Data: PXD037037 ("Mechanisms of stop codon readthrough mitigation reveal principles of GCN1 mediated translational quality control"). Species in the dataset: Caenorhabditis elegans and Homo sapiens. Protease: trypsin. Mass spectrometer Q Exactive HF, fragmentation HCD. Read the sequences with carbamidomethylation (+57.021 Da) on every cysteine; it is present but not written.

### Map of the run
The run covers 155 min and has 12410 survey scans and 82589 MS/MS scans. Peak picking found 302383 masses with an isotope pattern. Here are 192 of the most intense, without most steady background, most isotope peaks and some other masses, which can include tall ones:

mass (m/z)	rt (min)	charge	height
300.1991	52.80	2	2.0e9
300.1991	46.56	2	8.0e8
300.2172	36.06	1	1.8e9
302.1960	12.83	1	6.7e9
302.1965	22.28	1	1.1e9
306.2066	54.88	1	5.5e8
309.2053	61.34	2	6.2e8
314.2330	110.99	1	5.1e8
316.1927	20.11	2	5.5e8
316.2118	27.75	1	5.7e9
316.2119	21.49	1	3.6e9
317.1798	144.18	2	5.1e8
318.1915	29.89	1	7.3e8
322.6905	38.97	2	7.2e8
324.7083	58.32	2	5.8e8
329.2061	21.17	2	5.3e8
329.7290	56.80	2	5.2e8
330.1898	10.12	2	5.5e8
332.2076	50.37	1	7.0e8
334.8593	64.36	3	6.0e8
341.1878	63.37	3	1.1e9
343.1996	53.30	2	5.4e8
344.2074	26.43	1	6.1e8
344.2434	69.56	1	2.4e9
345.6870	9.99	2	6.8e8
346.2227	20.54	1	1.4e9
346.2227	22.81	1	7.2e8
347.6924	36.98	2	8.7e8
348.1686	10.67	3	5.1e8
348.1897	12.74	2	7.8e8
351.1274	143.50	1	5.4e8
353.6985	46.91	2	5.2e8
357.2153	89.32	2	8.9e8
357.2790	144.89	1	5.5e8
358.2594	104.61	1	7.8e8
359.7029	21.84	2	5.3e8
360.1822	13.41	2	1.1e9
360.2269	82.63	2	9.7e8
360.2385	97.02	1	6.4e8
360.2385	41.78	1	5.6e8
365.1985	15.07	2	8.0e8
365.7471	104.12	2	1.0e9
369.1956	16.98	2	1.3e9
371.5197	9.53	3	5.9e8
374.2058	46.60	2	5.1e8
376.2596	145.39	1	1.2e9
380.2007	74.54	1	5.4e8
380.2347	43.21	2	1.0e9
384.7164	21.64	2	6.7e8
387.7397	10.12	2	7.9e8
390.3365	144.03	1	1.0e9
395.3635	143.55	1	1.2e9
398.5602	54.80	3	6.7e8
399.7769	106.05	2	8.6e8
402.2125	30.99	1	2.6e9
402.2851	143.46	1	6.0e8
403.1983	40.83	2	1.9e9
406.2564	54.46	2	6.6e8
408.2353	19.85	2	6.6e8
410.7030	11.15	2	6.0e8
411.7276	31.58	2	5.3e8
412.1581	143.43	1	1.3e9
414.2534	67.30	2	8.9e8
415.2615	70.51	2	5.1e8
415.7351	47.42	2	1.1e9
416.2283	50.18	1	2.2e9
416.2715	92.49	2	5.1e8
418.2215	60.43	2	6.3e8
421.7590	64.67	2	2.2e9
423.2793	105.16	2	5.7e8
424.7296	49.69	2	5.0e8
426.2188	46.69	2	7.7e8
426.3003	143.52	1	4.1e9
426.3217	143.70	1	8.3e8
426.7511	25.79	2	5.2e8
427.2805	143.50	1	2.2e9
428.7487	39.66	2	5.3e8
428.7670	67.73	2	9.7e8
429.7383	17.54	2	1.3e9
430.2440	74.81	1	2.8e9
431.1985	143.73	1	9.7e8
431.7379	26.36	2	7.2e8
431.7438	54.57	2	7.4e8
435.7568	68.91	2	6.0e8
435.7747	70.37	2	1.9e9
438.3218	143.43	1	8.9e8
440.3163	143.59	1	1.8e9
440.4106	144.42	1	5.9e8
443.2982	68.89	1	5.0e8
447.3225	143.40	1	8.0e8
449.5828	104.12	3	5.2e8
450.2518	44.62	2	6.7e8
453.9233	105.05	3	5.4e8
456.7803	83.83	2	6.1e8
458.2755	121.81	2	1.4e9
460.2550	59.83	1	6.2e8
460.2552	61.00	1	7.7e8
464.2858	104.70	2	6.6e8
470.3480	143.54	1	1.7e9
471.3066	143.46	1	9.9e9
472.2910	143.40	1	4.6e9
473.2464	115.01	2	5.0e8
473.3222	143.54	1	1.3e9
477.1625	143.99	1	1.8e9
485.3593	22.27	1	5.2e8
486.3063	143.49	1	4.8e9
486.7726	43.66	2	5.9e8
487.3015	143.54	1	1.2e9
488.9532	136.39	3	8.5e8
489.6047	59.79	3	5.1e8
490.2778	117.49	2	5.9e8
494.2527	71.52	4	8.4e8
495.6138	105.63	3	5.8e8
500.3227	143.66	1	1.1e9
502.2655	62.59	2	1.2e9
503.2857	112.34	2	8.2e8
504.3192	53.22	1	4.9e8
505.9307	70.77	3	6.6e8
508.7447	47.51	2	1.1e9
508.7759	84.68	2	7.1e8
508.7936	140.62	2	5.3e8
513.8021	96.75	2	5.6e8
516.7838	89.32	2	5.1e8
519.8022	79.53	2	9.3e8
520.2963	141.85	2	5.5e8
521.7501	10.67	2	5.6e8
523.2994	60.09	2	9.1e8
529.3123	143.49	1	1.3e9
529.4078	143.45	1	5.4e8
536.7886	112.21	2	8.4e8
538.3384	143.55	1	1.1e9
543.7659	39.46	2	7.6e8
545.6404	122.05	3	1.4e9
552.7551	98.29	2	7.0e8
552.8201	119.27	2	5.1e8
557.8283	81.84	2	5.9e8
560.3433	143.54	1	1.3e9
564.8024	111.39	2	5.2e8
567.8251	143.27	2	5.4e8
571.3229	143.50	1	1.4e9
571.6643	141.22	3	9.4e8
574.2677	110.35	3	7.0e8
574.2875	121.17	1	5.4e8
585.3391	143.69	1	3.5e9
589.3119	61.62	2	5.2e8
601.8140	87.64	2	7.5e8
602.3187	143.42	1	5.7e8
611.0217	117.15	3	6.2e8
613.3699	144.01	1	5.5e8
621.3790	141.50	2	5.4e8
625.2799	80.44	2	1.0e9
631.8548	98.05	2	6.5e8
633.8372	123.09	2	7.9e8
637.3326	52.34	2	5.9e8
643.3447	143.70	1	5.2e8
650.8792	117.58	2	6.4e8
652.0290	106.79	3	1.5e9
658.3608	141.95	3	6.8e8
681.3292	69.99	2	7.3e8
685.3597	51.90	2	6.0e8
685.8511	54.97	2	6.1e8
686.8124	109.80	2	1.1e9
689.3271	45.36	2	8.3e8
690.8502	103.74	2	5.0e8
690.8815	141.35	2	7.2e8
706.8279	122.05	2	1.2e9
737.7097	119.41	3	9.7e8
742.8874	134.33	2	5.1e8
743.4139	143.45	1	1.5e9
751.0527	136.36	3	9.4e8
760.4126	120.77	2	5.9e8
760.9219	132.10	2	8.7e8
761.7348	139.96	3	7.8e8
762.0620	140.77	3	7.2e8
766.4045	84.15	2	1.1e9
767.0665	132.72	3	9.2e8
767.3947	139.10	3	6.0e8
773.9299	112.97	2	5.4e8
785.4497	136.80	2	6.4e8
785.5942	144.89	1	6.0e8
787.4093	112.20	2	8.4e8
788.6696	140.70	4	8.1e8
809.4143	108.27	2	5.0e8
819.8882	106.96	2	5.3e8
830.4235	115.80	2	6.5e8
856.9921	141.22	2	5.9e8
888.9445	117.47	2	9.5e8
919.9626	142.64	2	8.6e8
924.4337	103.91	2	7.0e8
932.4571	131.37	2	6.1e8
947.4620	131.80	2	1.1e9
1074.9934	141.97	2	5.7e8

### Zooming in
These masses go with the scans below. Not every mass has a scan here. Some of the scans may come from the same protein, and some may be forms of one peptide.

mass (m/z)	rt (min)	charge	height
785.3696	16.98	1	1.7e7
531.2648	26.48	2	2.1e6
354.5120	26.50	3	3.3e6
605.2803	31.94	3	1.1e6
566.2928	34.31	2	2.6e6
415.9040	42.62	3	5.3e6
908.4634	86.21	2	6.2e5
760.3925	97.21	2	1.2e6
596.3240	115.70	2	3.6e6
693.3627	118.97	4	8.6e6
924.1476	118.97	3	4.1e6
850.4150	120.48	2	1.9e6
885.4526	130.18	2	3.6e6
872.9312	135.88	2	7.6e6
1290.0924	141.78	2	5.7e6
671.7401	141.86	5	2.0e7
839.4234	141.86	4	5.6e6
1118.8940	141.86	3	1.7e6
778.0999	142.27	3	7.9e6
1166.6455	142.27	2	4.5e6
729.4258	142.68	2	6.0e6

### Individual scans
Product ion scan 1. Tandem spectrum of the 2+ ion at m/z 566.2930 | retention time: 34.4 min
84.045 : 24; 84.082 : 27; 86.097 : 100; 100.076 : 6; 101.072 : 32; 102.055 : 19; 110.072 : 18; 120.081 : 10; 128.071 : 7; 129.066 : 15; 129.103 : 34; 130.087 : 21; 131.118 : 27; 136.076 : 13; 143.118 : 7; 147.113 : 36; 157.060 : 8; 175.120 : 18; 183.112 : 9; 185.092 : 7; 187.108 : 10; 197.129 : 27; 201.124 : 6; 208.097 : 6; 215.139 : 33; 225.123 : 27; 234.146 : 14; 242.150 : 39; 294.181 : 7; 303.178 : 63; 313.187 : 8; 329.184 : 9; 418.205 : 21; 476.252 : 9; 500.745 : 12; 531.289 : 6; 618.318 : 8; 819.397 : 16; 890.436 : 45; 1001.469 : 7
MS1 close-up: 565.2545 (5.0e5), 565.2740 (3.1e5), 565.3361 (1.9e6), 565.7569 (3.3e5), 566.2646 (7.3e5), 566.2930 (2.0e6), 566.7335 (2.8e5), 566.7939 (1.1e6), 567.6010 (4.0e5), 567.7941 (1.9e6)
Candidate: IQASNSLN(deam)AGR
Certainty: very strong
From: V-type proton ATPase subunit E (vha-8, Q95X44)
Assignments: 175.120 = y1, 303.178 = y3, 418.205 = y4, 531.289 = y5, 618.318 = y6, 819.397 = y8, 890.436 = y9, 242.150 = b2, 313.187 = b3, 1001.469 = y10-NH3, 500.745 = y10-H2O++, 225.123 = b2-NH3, 129.066 = int AG, 183.112 = int SL-H2O, 201.124 = int SL, 84.045 = Imm-Q-NH3, 86.097 = Imm-L/I, 101.072 = Imm-Q

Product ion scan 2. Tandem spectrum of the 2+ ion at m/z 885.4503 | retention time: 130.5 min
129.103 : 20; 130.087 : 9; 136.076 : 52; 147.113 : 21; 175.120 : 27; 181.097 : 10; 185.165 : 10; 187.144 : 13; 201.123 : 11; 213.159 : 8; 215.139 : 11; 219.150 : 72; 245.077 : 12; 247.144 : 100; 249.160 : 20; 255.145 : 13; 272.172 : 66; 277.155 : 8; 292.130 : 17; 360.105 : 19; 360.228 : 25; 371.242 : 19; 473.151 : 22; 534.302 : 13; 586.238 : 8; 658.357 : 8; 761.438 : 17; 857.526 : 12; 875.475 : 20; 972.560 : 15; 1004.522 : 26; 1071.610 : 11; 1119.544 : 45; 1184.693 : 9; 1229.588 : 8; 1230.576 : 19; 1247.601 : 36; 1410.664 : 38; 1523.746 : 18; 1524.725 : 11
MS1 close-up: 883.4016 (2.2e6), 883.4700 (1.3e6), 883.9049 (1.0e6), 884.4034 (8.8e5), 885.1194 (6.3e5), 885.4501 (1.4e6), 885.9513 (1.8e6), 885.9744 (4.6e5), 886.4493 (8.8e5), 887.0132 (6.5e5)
Candidate: FVLYQDENGGLYVPR
Certainty: very strong
From: Transmembrane protein (nrsn-1, O61906)
Assignments: 175.120 = y1, 272.172 = y2, 371.242 = y3, 534.302 = y4, 761.438 = y7, 875.475 = y8, 1004.522 = y9, 1119.544 = y10, 1247.601 = y11, 1410.664 = y12, 1523.746 = y13, 247.144 = b2, 360.228 = b3, 255.145 = y2-NH3, 1229.588 = y11-H2O, 1230.576 = y11-NH3, 219.150 = a2, 185.165 = int VL-CO, 213.159 = int VL, 245.077 = int DE, 249.160 = int LY-CO, 277.155 = int LY, 292.130 = int YQ, 136.076 = Imm-Y

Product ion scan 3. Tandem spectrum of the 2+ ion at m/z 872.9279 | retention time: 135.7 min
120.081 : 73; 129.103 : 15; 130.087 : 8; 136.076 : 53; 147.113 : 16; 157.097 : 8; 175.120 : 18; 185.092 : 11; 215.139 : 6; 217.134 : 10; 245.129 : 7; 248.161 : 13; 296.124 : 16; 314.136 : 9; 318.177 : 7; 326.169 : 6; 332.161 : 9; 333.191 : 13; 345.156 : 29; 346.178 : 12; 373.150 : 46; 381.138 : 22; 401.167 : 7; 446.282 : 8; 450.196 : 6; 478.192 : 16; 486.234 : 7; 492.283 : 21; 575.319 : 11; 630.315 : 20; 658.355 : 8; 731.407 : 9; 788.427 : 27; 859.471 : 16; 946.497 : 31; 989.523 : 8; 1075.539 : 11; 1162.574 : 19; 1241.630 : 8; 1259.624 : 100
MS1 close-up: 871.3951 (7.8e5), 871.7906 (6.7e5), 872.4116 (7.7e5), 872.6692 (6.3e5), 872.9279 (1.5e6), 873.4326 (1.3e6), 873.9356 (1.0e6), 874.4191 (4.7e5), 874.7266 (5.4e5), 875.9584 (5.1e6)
Candidate: (pyro)-QNFLPSESAGGVELSAR
Certainty: very strong
From: V-type proton ATPase subunit E (vha-8, Q95X44)
Assignments: 175.120 = y1, 333.191 = y3, 575.319 = y5, 731.407 = y7, 788.427 = y8, 859.471 = y9, 946.497 = y10, 1075.539 = y11, 1162.574 = y12, 1259.624 = y13, 630.315 = y13++, 373.150 = b3, 486.234 = b4, 345.156 = a3, 129.103 = int GV-CO, 157.097 = int GV, 185.092 = int PS, 296.124 = int PSE-H2O, 314.136 = int PSE, 401.167 = int PSES, 120.081 = Imm-F

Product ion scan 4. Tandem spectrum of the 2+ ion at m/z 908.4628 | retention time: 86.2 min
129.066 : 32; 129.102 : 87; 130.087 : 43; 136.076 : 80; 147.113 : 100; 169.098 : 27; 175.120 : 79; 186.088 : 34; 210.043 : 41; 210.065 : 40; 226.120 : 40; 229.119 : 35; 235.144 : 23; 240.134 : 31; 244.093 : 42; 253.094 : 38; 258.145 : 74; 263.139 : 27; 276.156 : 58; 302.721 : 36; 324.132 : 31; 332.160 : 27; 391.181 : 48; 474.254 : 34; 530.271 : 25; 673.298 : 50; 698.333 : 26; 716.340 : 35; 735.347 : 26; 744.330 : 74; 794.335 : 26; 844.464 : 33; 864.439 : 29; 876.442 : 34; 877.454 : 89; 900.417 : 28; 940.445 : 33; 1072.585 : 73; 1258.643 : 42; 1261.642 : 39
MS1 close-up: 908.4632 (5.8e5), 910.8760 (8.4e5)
Candidate: VYSAHDAPVTGLTIDEK
Certainty: very strong
From: WD_REPEATS_REGION domain-containing protein (CELE_F02E9.10, A5Z2V7)
Assignments: 147.113 = y1, 276.156 = y2, 391.181 = y3, 1072.585 = y10, 1258.643 = y12, 263.139 = b2, 673.298 = b6, 744.330 = b7, 940.445 = b9, 129.102 = y1-H2O, 130.087 = y1-NH3, 258.145 = y2-H2O, 332.160 = b3-H2O, 235.144 = a2, 169.098 = int AP, 229.119 = int ID, 253.094 = int HD, 324.132 = int AHD, 136.076 = Imm-Y

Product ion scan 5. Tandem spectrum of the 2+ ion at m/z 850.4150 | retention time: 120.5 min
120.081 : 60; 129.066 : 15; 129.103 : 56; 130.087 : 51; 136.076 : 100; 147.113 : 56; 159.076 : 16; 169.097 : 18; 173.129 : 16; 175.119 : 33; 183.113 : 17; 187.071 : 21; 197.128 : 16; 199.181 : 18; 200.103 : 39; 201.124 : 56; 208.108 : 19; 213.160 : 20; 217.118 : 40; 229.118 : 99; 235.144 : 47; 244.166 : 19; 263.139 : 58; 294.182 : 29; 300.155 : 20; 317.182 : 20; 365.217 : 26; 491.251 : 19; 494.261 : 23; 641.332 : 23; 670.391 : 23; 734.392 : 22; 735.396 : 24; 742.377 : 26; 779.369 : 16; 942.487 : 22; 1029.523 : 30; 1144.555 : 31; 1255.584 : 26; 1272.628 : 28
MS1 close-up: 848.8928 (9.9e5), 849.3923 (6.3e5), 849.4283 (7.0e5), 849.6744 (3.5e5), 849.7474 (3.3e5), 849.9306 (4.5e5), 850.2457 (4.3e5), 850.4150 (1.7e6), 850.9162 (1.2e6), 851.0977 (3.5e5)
Candidate: LDAQQDSSLTFEAFK
Certainty: very strong
From: Protein-tyrosine phosphatase (CELE_Y48G9A.9, Q7YZG5)
Assignments: 147.113 = y1, 294.182 = y2, 365.217 = y3, 494.261 = y4, 641.332 = y5, 742.377 = y6, 942.487 = y8, 1029.523 = y9, 1144.555 = y10, 1272.628 = y11, 229.118 = b2, 300.155 = b3, 129.103 = y1-H2O, 130.087 = y1-NH3, 1255.584 = y11-NH3, 201.124 = a2, 159.076 = int DA-CO, 187.071 = int DA, 200.103 = int AQ, 491.251 = int LTFE, 120.081 = Imm-F

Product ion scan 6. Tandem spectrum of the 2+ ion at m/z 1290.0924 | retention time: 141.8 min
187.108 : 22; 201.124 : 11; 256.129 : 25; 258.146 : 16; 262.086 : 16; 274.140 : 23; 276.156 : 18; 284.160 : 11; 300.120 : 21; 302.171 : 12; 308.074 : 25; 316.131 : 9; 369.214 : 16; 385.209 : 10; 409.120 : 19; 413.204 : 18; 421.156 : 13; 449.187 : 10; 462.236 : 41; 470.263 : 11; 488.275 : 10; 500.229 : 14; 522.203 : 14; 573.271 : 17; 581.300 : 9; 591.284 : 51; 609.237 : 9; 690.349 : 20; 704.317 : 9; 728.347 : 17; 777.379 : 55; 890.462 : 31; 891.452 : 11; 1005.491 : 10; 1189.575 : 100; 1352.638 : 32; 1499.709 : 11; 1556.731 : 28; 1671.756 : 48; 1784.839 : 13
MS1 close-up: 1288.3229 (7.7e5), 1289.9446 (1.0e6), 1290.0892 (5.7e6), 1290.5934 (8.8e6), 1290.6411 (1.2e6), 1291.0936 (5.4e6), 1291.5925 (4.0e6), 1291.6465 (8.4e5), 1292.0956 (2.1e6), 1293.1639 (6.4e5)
Candidate: no confident match

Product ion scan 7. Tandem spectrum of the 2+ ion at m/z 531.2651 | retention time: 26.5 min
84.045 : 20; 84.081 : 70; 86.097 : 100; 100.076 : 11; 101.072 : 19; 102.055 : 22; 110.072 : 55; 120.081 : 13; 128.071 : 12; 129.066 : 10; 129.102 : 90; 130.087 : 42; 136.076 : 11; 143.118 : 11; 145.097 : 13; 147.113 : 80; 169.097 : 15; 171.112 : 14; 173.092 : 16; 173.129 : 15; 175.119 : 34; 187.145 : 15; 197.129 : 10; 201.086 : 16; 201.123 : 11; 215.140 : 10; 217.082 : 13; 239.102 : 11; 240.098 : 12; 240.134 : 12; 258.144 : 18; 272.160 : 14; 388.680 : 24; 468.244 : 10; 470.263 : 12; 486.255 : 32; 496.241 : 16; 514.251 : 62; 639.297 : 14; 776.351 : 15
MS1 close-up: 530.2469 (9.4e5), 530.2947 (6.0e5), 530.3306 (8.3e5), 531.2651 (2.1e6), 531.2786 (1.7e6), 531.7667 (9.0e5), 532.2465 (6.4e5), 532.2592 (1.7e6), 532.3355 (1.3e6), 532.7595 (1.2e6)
Candidate: ATIHCGFQK
Certainty: very strong
From: TransThyretin-Related family domain (ttr-34, A3FPK9)
Assignments: 147.113 = y1, 240.134 = y4++, 639.297 = y5, 776.351 = y6, 388.680 = y6++, 173.092 = b2, 129.102 = y1-H2O, 130.087 = y1-NH3, 258.144 = y2-NH3, 145.097 = a2, 187.145 = int TI-CO, 197.129 = int TI-H2O, 215.140 = int TI, 84.045 = Imm-Q-NH3, 84.081 = Imm-K-NH3, 86.097 = Imm-L/I, 101.072 = Imm-Q, 110.072 = Imm-H, 120.081 = Imm-F

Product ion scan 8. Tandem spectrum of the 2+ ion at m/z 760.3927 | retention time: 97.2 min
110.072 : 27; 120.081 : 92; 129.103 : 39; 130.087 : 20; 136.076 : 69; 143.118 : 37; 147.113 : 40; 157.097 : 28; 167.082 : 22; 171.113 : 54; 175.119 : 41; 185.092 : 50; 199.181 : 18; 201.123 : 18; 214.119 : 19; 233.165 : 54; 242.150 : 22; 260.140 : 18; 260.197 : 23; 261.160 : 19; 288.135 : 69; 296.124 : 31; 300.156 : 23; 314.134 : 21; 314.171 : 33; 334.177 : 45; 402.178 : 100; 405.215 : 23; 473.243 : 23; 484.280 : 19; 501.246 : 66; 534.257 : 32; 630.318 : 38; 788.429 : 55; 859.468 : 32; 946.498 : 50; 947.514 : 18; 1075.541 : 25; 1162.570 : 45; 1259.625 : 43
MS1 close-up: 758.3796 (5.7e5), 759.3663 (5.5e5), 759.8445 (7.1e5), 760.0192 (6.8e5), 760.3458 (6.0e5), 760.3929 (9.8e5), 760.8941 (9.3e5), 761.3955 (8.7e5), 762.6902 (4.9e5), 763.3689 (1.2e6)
Compared with scan 3, the neutral mass is about 225.07 Da lighter. The peaks in common include that scan's y1, y8, y9, y10, y11, y12, y13 and y13++. Moved by the same mass: that scan's b4 to 261.160 (b2 here).
Candidate: FLPSESAGGVELSAR
Certainty: very strong
From: V-type proton ATPase subunit E (vha-8, Q95X44)
Assignments: 175.119 = y1, 788.429 = y8, 859.468 = y9, 946.498 = y10, 1075.541 = y11, 1162.570 = y12, 1259.625 = y13, 630.318 = y13++, 261.160 = b2, 233.165 = a2, 214.119 = int GGV, 296.124 = int PSE-H2O, 314.134 = int PSE, 120.081 = Imm-F

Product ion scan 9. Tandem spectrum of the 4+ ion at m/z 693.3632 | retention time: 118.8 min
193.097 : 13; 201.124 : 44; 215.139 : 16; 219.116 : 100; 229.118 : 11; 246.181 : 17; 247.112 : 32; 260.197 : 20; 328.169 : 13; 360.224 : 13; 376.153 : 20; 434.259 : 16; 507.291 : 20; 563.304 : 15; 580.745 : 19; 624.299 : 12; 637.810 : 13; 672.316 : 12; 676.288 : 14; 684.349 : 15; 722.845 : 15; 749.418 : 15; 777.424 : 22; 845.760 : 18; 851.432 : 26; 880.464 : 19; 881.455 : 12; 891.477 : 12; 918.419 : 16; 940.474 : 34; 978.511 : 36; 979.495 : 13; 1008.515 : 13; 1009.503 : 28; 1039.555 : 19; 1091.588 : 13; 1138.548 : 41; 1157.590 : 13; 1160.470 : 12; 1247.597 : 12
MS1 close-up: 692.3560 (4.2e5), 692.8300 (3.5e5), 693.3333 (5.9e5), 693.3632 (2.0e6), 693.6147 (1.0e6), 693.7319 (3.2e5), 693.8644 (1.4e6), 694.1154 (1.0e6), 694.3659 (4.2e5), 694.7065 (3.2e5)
Candidate: TVQQGLEALREEHSTISNTLETSVK
Certainty: strong
From: Kinesin light chain (klc-2, P46822)
Assignments: 246.181 = y2, 434.259 = y4, 563.304 = y5, 777.424 = y7, 891.477 = y8, 978.511 = y9, 1091.588 = y10, 1157.590 = y21++, 201.124 = b2, 940.474 = b17++

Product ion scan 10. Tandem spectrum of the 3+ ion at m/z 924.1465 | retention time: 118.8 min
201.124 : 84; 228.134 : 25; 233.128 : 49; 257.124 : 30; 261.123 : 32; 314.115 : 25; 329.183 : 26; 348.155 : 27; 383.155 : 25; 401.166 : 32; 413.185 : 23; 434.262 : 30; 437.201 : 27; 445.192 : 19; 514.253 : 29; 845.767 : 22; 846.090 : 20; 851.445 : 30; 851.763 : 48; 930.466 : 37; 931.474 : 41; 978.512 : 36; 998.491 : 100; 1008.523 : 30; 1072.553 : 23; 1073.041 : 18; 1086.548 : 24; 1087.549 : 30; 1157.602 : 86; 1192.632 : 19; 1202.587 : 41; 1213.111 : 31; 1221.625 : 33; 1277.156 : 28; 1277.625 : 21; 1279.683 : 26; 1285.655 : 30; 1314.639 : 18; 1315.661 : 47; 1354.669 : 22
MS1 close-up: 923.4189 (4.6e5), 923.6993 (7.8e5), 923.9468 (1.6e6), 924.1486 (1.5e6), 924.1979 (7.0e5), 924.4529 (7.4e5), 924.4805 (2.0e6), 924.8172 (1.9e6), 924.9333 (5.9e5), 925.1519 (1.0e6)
Same neutral mass as scan 9, in a different charge state and at about the same time. Recurring here: scan 9's b2, y4, y9 and y21++.
Candidate: TVQQGLEALREEHSTISNTLETSVK
Certainty: strong
From: Kinesin light chain (klc-2, P46822)
Assignments: 434.262 = y4, 978.512 = y9, 1192.632 = y11, 1279.683 = y12, 1072.553 = y19++, 1157.602 = y21++, 1221.625 = y22++, 1285.655 = y23++, 201.124 = b2, 329.183 = b3, 514.253 = b5, 1213.111 = y22-NH3++, 1277.156 = y23-NH3++, 931.474 = b17-H2O++, 228.134 = int VQ, 257.124 = int QQ

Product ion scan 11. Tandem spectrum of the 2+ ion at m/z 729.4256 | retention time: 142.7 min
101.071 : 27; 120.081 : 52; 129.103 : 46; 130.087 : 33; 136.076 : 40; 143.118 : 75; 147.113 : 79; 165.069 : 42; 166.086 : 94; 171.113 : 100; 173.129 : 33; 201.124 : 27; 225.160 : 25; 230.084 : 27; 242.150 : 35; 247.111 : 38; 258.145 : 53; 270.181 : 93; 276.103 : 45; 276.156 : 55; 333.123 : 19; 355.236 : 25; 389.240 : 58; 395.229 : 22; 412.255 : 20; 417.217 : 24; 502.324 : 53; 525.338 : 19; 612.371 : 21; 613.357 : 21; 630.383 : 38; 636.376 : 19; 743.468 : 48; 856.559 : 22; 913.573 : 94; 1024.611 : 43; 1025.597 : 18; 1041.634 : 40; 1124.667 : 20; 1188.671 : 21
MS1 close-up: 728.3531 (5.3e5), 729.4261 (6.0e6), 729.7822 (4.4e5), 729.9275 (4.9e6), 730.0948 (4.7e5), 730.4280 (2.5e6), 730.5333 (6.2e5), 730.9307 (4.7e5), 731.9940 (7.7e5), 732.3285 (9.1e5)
Candidate: GLVM(ox)QGLLQLLEK
Certainty: very strong
From: V-type proton ATPase subunit E (vha-8, Q95X44)
Assignments: 147.113 = y1, 276.156 = y2, 389.240 = y3, 502.324 = y4, 630.383 = y5, 743.468 = y6, 856.559 = y7, 913.573 = y8, 1041.634 = y9, 1188.671 = y10, 171.113 = b2, 270.181 = b3, 417.217 = b4, 129.103 = y1-H2O, 130.087 = y1-NH3, 258.145 = y2-H2O, 612.371 = y5-H2O, 613.357 = y5-NH3, 1024.611 = y9-NH3, 1124.667 = y10-CH4SO, 143.118 = a2, 242.150 = int LQ, 247.111 = int VM(ox), 276.103 = int M(ox)Q, 333.123 = int M(ox)QG, 355.236 = int LLQ, 412.255 = int QGLL, 101.071 = Imm-Q

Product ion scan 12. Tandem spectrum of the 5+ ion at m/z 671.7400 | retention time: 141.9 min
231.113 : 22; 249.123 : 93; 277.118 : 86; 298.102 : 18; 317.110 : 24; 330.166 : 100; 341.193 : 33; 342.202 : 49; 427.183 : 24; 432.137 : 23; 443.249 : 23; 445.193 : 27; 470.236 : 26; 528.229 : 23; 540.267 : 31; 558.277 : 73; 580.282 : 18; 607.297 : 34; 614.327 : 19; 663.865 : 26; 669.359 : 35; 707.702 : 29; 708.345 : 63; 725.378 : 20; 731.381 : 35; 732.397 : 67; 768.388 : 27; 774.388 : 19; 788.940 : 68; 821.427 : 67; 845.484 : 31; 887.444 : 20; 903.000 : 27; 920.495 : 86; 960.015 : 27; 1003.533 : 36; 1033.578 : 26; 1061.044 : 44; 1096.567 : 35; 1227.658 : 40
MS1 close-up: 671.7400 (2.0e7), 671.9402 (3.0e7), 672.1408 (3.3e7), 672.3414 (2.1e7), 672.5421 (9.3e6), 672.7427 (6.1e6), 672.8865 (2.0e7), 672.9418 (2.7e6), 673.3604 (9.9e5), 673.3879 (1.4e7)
Candidate: TDIIDLSEFEADSNDILHVGHIVLTHEGHK
Certainty: very strong
From: TransThyretin-Related family domain (ttr-34, A3FPK9)
Assignments: 341.193 = y3, 470.236 = y4, 607.297 = y5, 708.345 = y6, 821.427 = y7, 920.495 = y8, 1033.578 = y9, 1227.658 = y11, 614.327 = y11++, 663.865 = y12++, 732.397 = y13++, 788.940 = y14++, 845.484 = y15++, 903.000 = y16++, 960.015 = y17++, 1003.533 = y18++, 669.359 = y18+++, 1061.044 = y19++, 707.702 = y19+++, 1096.567 = y20++, 731.381 = y20+++, 774.388 = y21+++, 330.166 = b3, 443.249 = b4, 558.277 = b5, 887.444 = b8, 540.267 = b5-H2O, 249.123 = int EF-CO, 277.118 = int EF, 317.110 = int DSN, 342.202 = int DII, 432.137 = int DSND, 445.193 = int DLSE

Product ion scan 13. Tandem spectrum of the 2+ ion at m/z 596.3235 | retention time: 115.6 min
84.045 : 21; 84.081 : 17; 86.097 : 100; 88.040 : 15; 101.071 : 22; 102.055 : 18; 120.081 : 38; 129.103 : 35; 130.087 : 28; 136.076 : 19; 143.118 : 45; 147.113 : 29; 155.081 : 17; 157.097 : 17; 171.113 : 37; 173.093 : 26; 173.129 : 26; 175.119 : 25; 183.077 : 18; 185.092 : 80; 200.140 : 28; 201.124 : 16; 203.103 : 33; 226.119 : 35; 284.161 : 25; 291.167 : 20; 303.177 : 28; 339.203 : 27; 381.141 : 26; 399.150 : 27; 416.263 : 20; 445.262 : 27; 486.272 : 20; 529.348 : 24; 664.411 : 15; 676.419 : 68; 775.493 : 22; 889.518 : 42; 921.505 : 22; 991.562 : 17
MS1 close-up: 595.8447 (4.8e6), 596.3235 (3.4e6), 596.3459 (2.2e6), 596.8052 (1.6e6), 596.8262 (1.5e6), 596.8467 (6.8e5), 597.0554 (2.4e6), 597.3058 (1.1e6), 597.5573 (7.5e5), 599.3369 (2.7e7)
Candidate: EADTVFLIGAR
Certainty: very strong
From: 2-hydroxyacyl-CoA lyase (hacl-1, Q17474)
Assignments: 175.119 = y1, 303.177 = y3, 416.263 = y4, 529.348 = y5, 676.419 = y6, 775.493 = y7, 991.562 = y9, 183.077 = b2-H2O, 399.150 = b4-H2O, 102.055 = a1, 173.093 = a2, 84.045 = Imm-E-H2O, 86.097 = Imm-L/I, 88.040 = Imm-D, 120.081 = Imm-F

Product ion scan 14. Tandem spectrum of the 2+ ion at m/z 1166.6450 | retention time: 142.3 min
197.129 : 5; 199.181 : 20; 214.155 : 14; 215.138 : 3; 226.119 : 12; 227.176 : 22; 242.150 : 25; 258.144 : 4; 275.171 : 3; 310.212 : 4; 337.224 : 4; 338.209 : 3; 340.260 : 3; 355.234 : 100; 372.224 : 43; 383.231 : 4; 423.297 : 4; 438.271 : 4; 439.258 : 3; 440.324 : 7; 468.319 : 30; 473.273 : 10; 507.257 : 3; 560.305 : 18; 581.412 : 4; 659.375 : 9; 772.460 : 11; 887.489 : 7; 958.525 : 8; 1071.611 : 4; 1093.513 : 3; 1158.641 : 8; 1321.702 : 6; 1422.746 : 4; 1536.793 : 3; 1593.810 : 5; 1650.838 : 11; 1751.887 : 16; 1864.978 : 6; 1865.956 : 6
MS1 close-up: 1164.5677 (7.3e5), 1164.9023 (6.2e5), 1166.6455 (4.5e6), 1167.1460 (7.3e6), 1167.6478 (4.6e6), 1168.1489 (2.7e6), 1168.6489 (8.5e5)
Candidate: LIQIITGGNTYSLADLVSTPQK
Certainty: very strong
From: CUB_2 domain-containing protein (C34H4.2, O45143)
Assignments: 275.171 = y2, 372.224 = y3, 473.273 = y4, 560.305 = y5, 659.375 = y6, 772.460 = y7, 887.489 = y8, 958.525 = y9, 1071.611 = y10, 1158.641 = y11, 1321.702 = y12, 1422.746 = y13, 1536.793 = y14, 1593.810 = y15, 1650.838 = y16, 1751.887 = y17, 1864.978 = y18, 227.176 = b2, 355.234 = b3, 468.319 = b4, 258.144 = y2-NH3, 337.224 = b3-H2O, 338.209 = b3-NH3, 199.181 = a2, 440.324 = a4, 197.129 = int IT-H2O, 214.155 = int IQ-CO, 215.138 = int IT, 226.119 = int PQ, 242.150 = int IQ

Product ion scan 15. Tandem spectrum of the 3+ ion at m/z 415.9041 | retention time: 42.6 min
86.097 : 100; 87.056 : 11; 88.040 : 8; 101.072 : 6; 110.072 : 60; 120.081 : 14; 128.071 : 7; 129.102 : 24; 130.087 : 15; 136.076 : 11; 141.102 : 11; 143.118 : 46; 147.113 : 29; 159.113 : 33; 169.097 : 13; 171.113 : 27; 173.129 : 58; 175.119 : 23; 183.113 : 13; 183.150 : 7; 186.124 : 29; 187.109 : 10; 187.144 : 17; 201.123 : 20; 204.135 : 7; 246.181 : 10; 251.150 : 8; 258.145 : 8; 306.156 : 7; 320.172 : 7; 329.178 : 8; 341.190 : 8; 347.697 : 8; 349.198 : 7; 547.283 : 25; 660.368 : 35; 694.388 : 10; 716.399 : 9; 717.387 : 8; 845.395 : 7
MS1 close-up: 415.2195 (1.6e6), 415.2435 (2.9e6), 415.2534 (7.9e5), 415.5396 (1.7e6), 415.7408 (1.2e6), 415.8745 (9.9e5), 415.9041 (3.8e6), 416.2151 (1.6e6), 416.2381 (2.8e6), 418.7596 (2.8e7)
Candidate: SLHTIPAHIEK
Certainty: weak
From: 2-hydroxyacyl-CoA lyase (hacl-1, Q17474), if the peptide is right
Assignments: 147.113 = y1, 694.388 = y6, 347.697 = y6++, 349.198 = y9+++, 201.123 = b2, 129.102 = y1-H2O, 130.087 = y1-NH3, 258.145 = y2-H2O, 183.113 = b2-H2O, 320.172 = b3-H2O, 173.129 = a2, 141.102 = int PA-CO, 169.097 = int PA, 251.150 = int LH, 306.156 = int PAH, 86.097 = Imm-L/I, 110.072 = Imm-H

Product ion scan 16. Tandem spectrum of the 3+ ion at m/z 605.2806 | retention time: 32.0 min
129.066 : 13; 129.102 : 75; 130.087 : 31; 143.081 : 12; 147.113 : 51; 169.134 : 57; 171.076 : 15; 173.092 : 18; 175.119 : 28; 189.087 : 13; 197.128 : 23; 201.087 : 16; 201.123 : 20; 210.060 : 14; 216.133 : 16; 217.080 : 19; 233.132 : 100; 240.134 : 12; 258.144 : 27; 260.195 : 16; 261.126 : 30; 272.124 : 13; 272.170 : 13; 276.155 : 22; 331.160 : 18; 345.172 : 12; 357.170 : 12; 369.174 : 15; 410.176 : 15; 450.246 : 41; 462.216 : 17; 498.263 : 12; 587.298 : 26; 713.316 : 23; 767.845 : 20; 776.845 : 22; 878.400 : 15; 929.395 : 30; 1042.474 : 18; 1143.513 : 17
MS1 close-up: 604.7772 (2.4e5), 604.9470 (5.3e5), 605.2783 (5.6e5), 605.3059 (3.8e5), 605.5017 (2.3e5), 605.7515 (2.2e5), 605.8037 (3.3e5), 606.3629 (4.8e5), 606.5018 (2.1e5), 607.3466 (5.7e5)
Candidate: M(ox)LSAGGHTLTDGGHGEEK picked at isotope +1
Certainty: strong
From: Innexin (inx-15, O61786)
Assignments: 147.113 = y1, 276.155 = y2, 462.216 = y4, 713.316 = y7, 357.170 = y7++, 929.395 = y9, 1042.474 = y10, 1143.513 = y11, 776.845 = y16++, 261.126 = b2, 129.102 = y1-H2O, 130.087 = y1-NH3, 258.144 = y2-H2O, 767.845 = y16-H2O++, 197.128 = b2-CH4SO, 233.132 = a2, 129.066 = int AG, 189.087 = int TD-CO, 201.123 = int LS, 217.080 = int TD

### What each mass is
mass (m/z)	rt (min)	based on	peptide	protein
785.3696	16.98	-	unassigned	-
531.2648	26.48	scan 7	ATIHCGFQK	ttr-34
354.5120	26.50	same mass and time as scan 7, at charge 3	ATIHCGFQK	ttr-34
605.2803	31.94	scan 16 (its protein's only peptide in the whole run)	M(ox)LSAGGHTLTDGGHGEEK picked at isotope +1	inx-15 (rests on one peptide)
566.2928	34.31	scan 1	IQASNSLN(deam)AGR	vha-8
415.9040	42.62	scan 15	SLHTIPAHIEK (uncertain)	hacl-1, if the peptide is right
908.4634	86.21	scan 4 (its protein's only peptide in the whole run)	VYSAHDAPVTGLTIDEK	WD_REPEATS_REGION domain-containing protein (A5Z2V7) (rests on one peptide)
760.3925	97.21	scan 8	FLPSESAGGVELSAR	vha-8
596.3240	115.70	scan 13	EADTVFLIGAR	hacl-1
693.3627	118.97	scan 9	TVQQGLEALREEHSTISNTLETSVK	klc-2
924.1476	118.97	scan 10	TVQQGLEALREEHSTISNTLETSVK	klc-2
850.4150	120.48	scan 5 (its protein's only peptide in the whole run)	LDAQQDSSLTFEAFK	Protein-tyrosine phosphatase (Q7YZG5) (rests on one peptide)
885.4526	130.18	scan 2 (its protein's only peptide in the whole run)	FVLYQDENGGLYVPR	nrsn-1 (rests on one peptide)
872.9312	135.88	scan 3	(pyro)-QNFLPSESAGGVELSAR	vha-8
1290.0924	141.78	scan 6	unassigned	-
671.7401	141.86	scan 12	TDIIDLSEFEADSNDILHVGHIVLTHEGHK	ttr-34
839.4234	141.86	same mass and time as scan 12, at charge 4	TDIIDLSEFEADSNDILHVGHIVLTHEGHK	ttr-34
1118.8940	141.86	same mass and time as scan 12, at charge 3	TDIIDLSEFEADSNDILHVGHIVLTHEGHK	ttr-34
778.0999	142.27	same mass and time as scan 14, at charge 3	LIQIITGGNTYSLADLVSTPQK	C34H4.2
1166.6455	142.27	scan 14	LIQIITGGNTYSLADLVSTPQK	C34H4.2
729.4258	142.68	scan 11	GLVM(ox)QGLLQLLEK	vha-8

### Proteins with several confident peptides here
- Scans 1, 3, 8 and 11: 4 peptides of V-type proton ATPase subunit E (vha-8, Q95X44). These scans cover residues 70-80, 118-130 and 170-186 of its 226 residues.
- Scans 7 and 12: 2 peptides of TransThyretin-Related family domain (ttr-34, A3FPK9). These scans cover residues 22-30 and 98-127 of its 132 residues.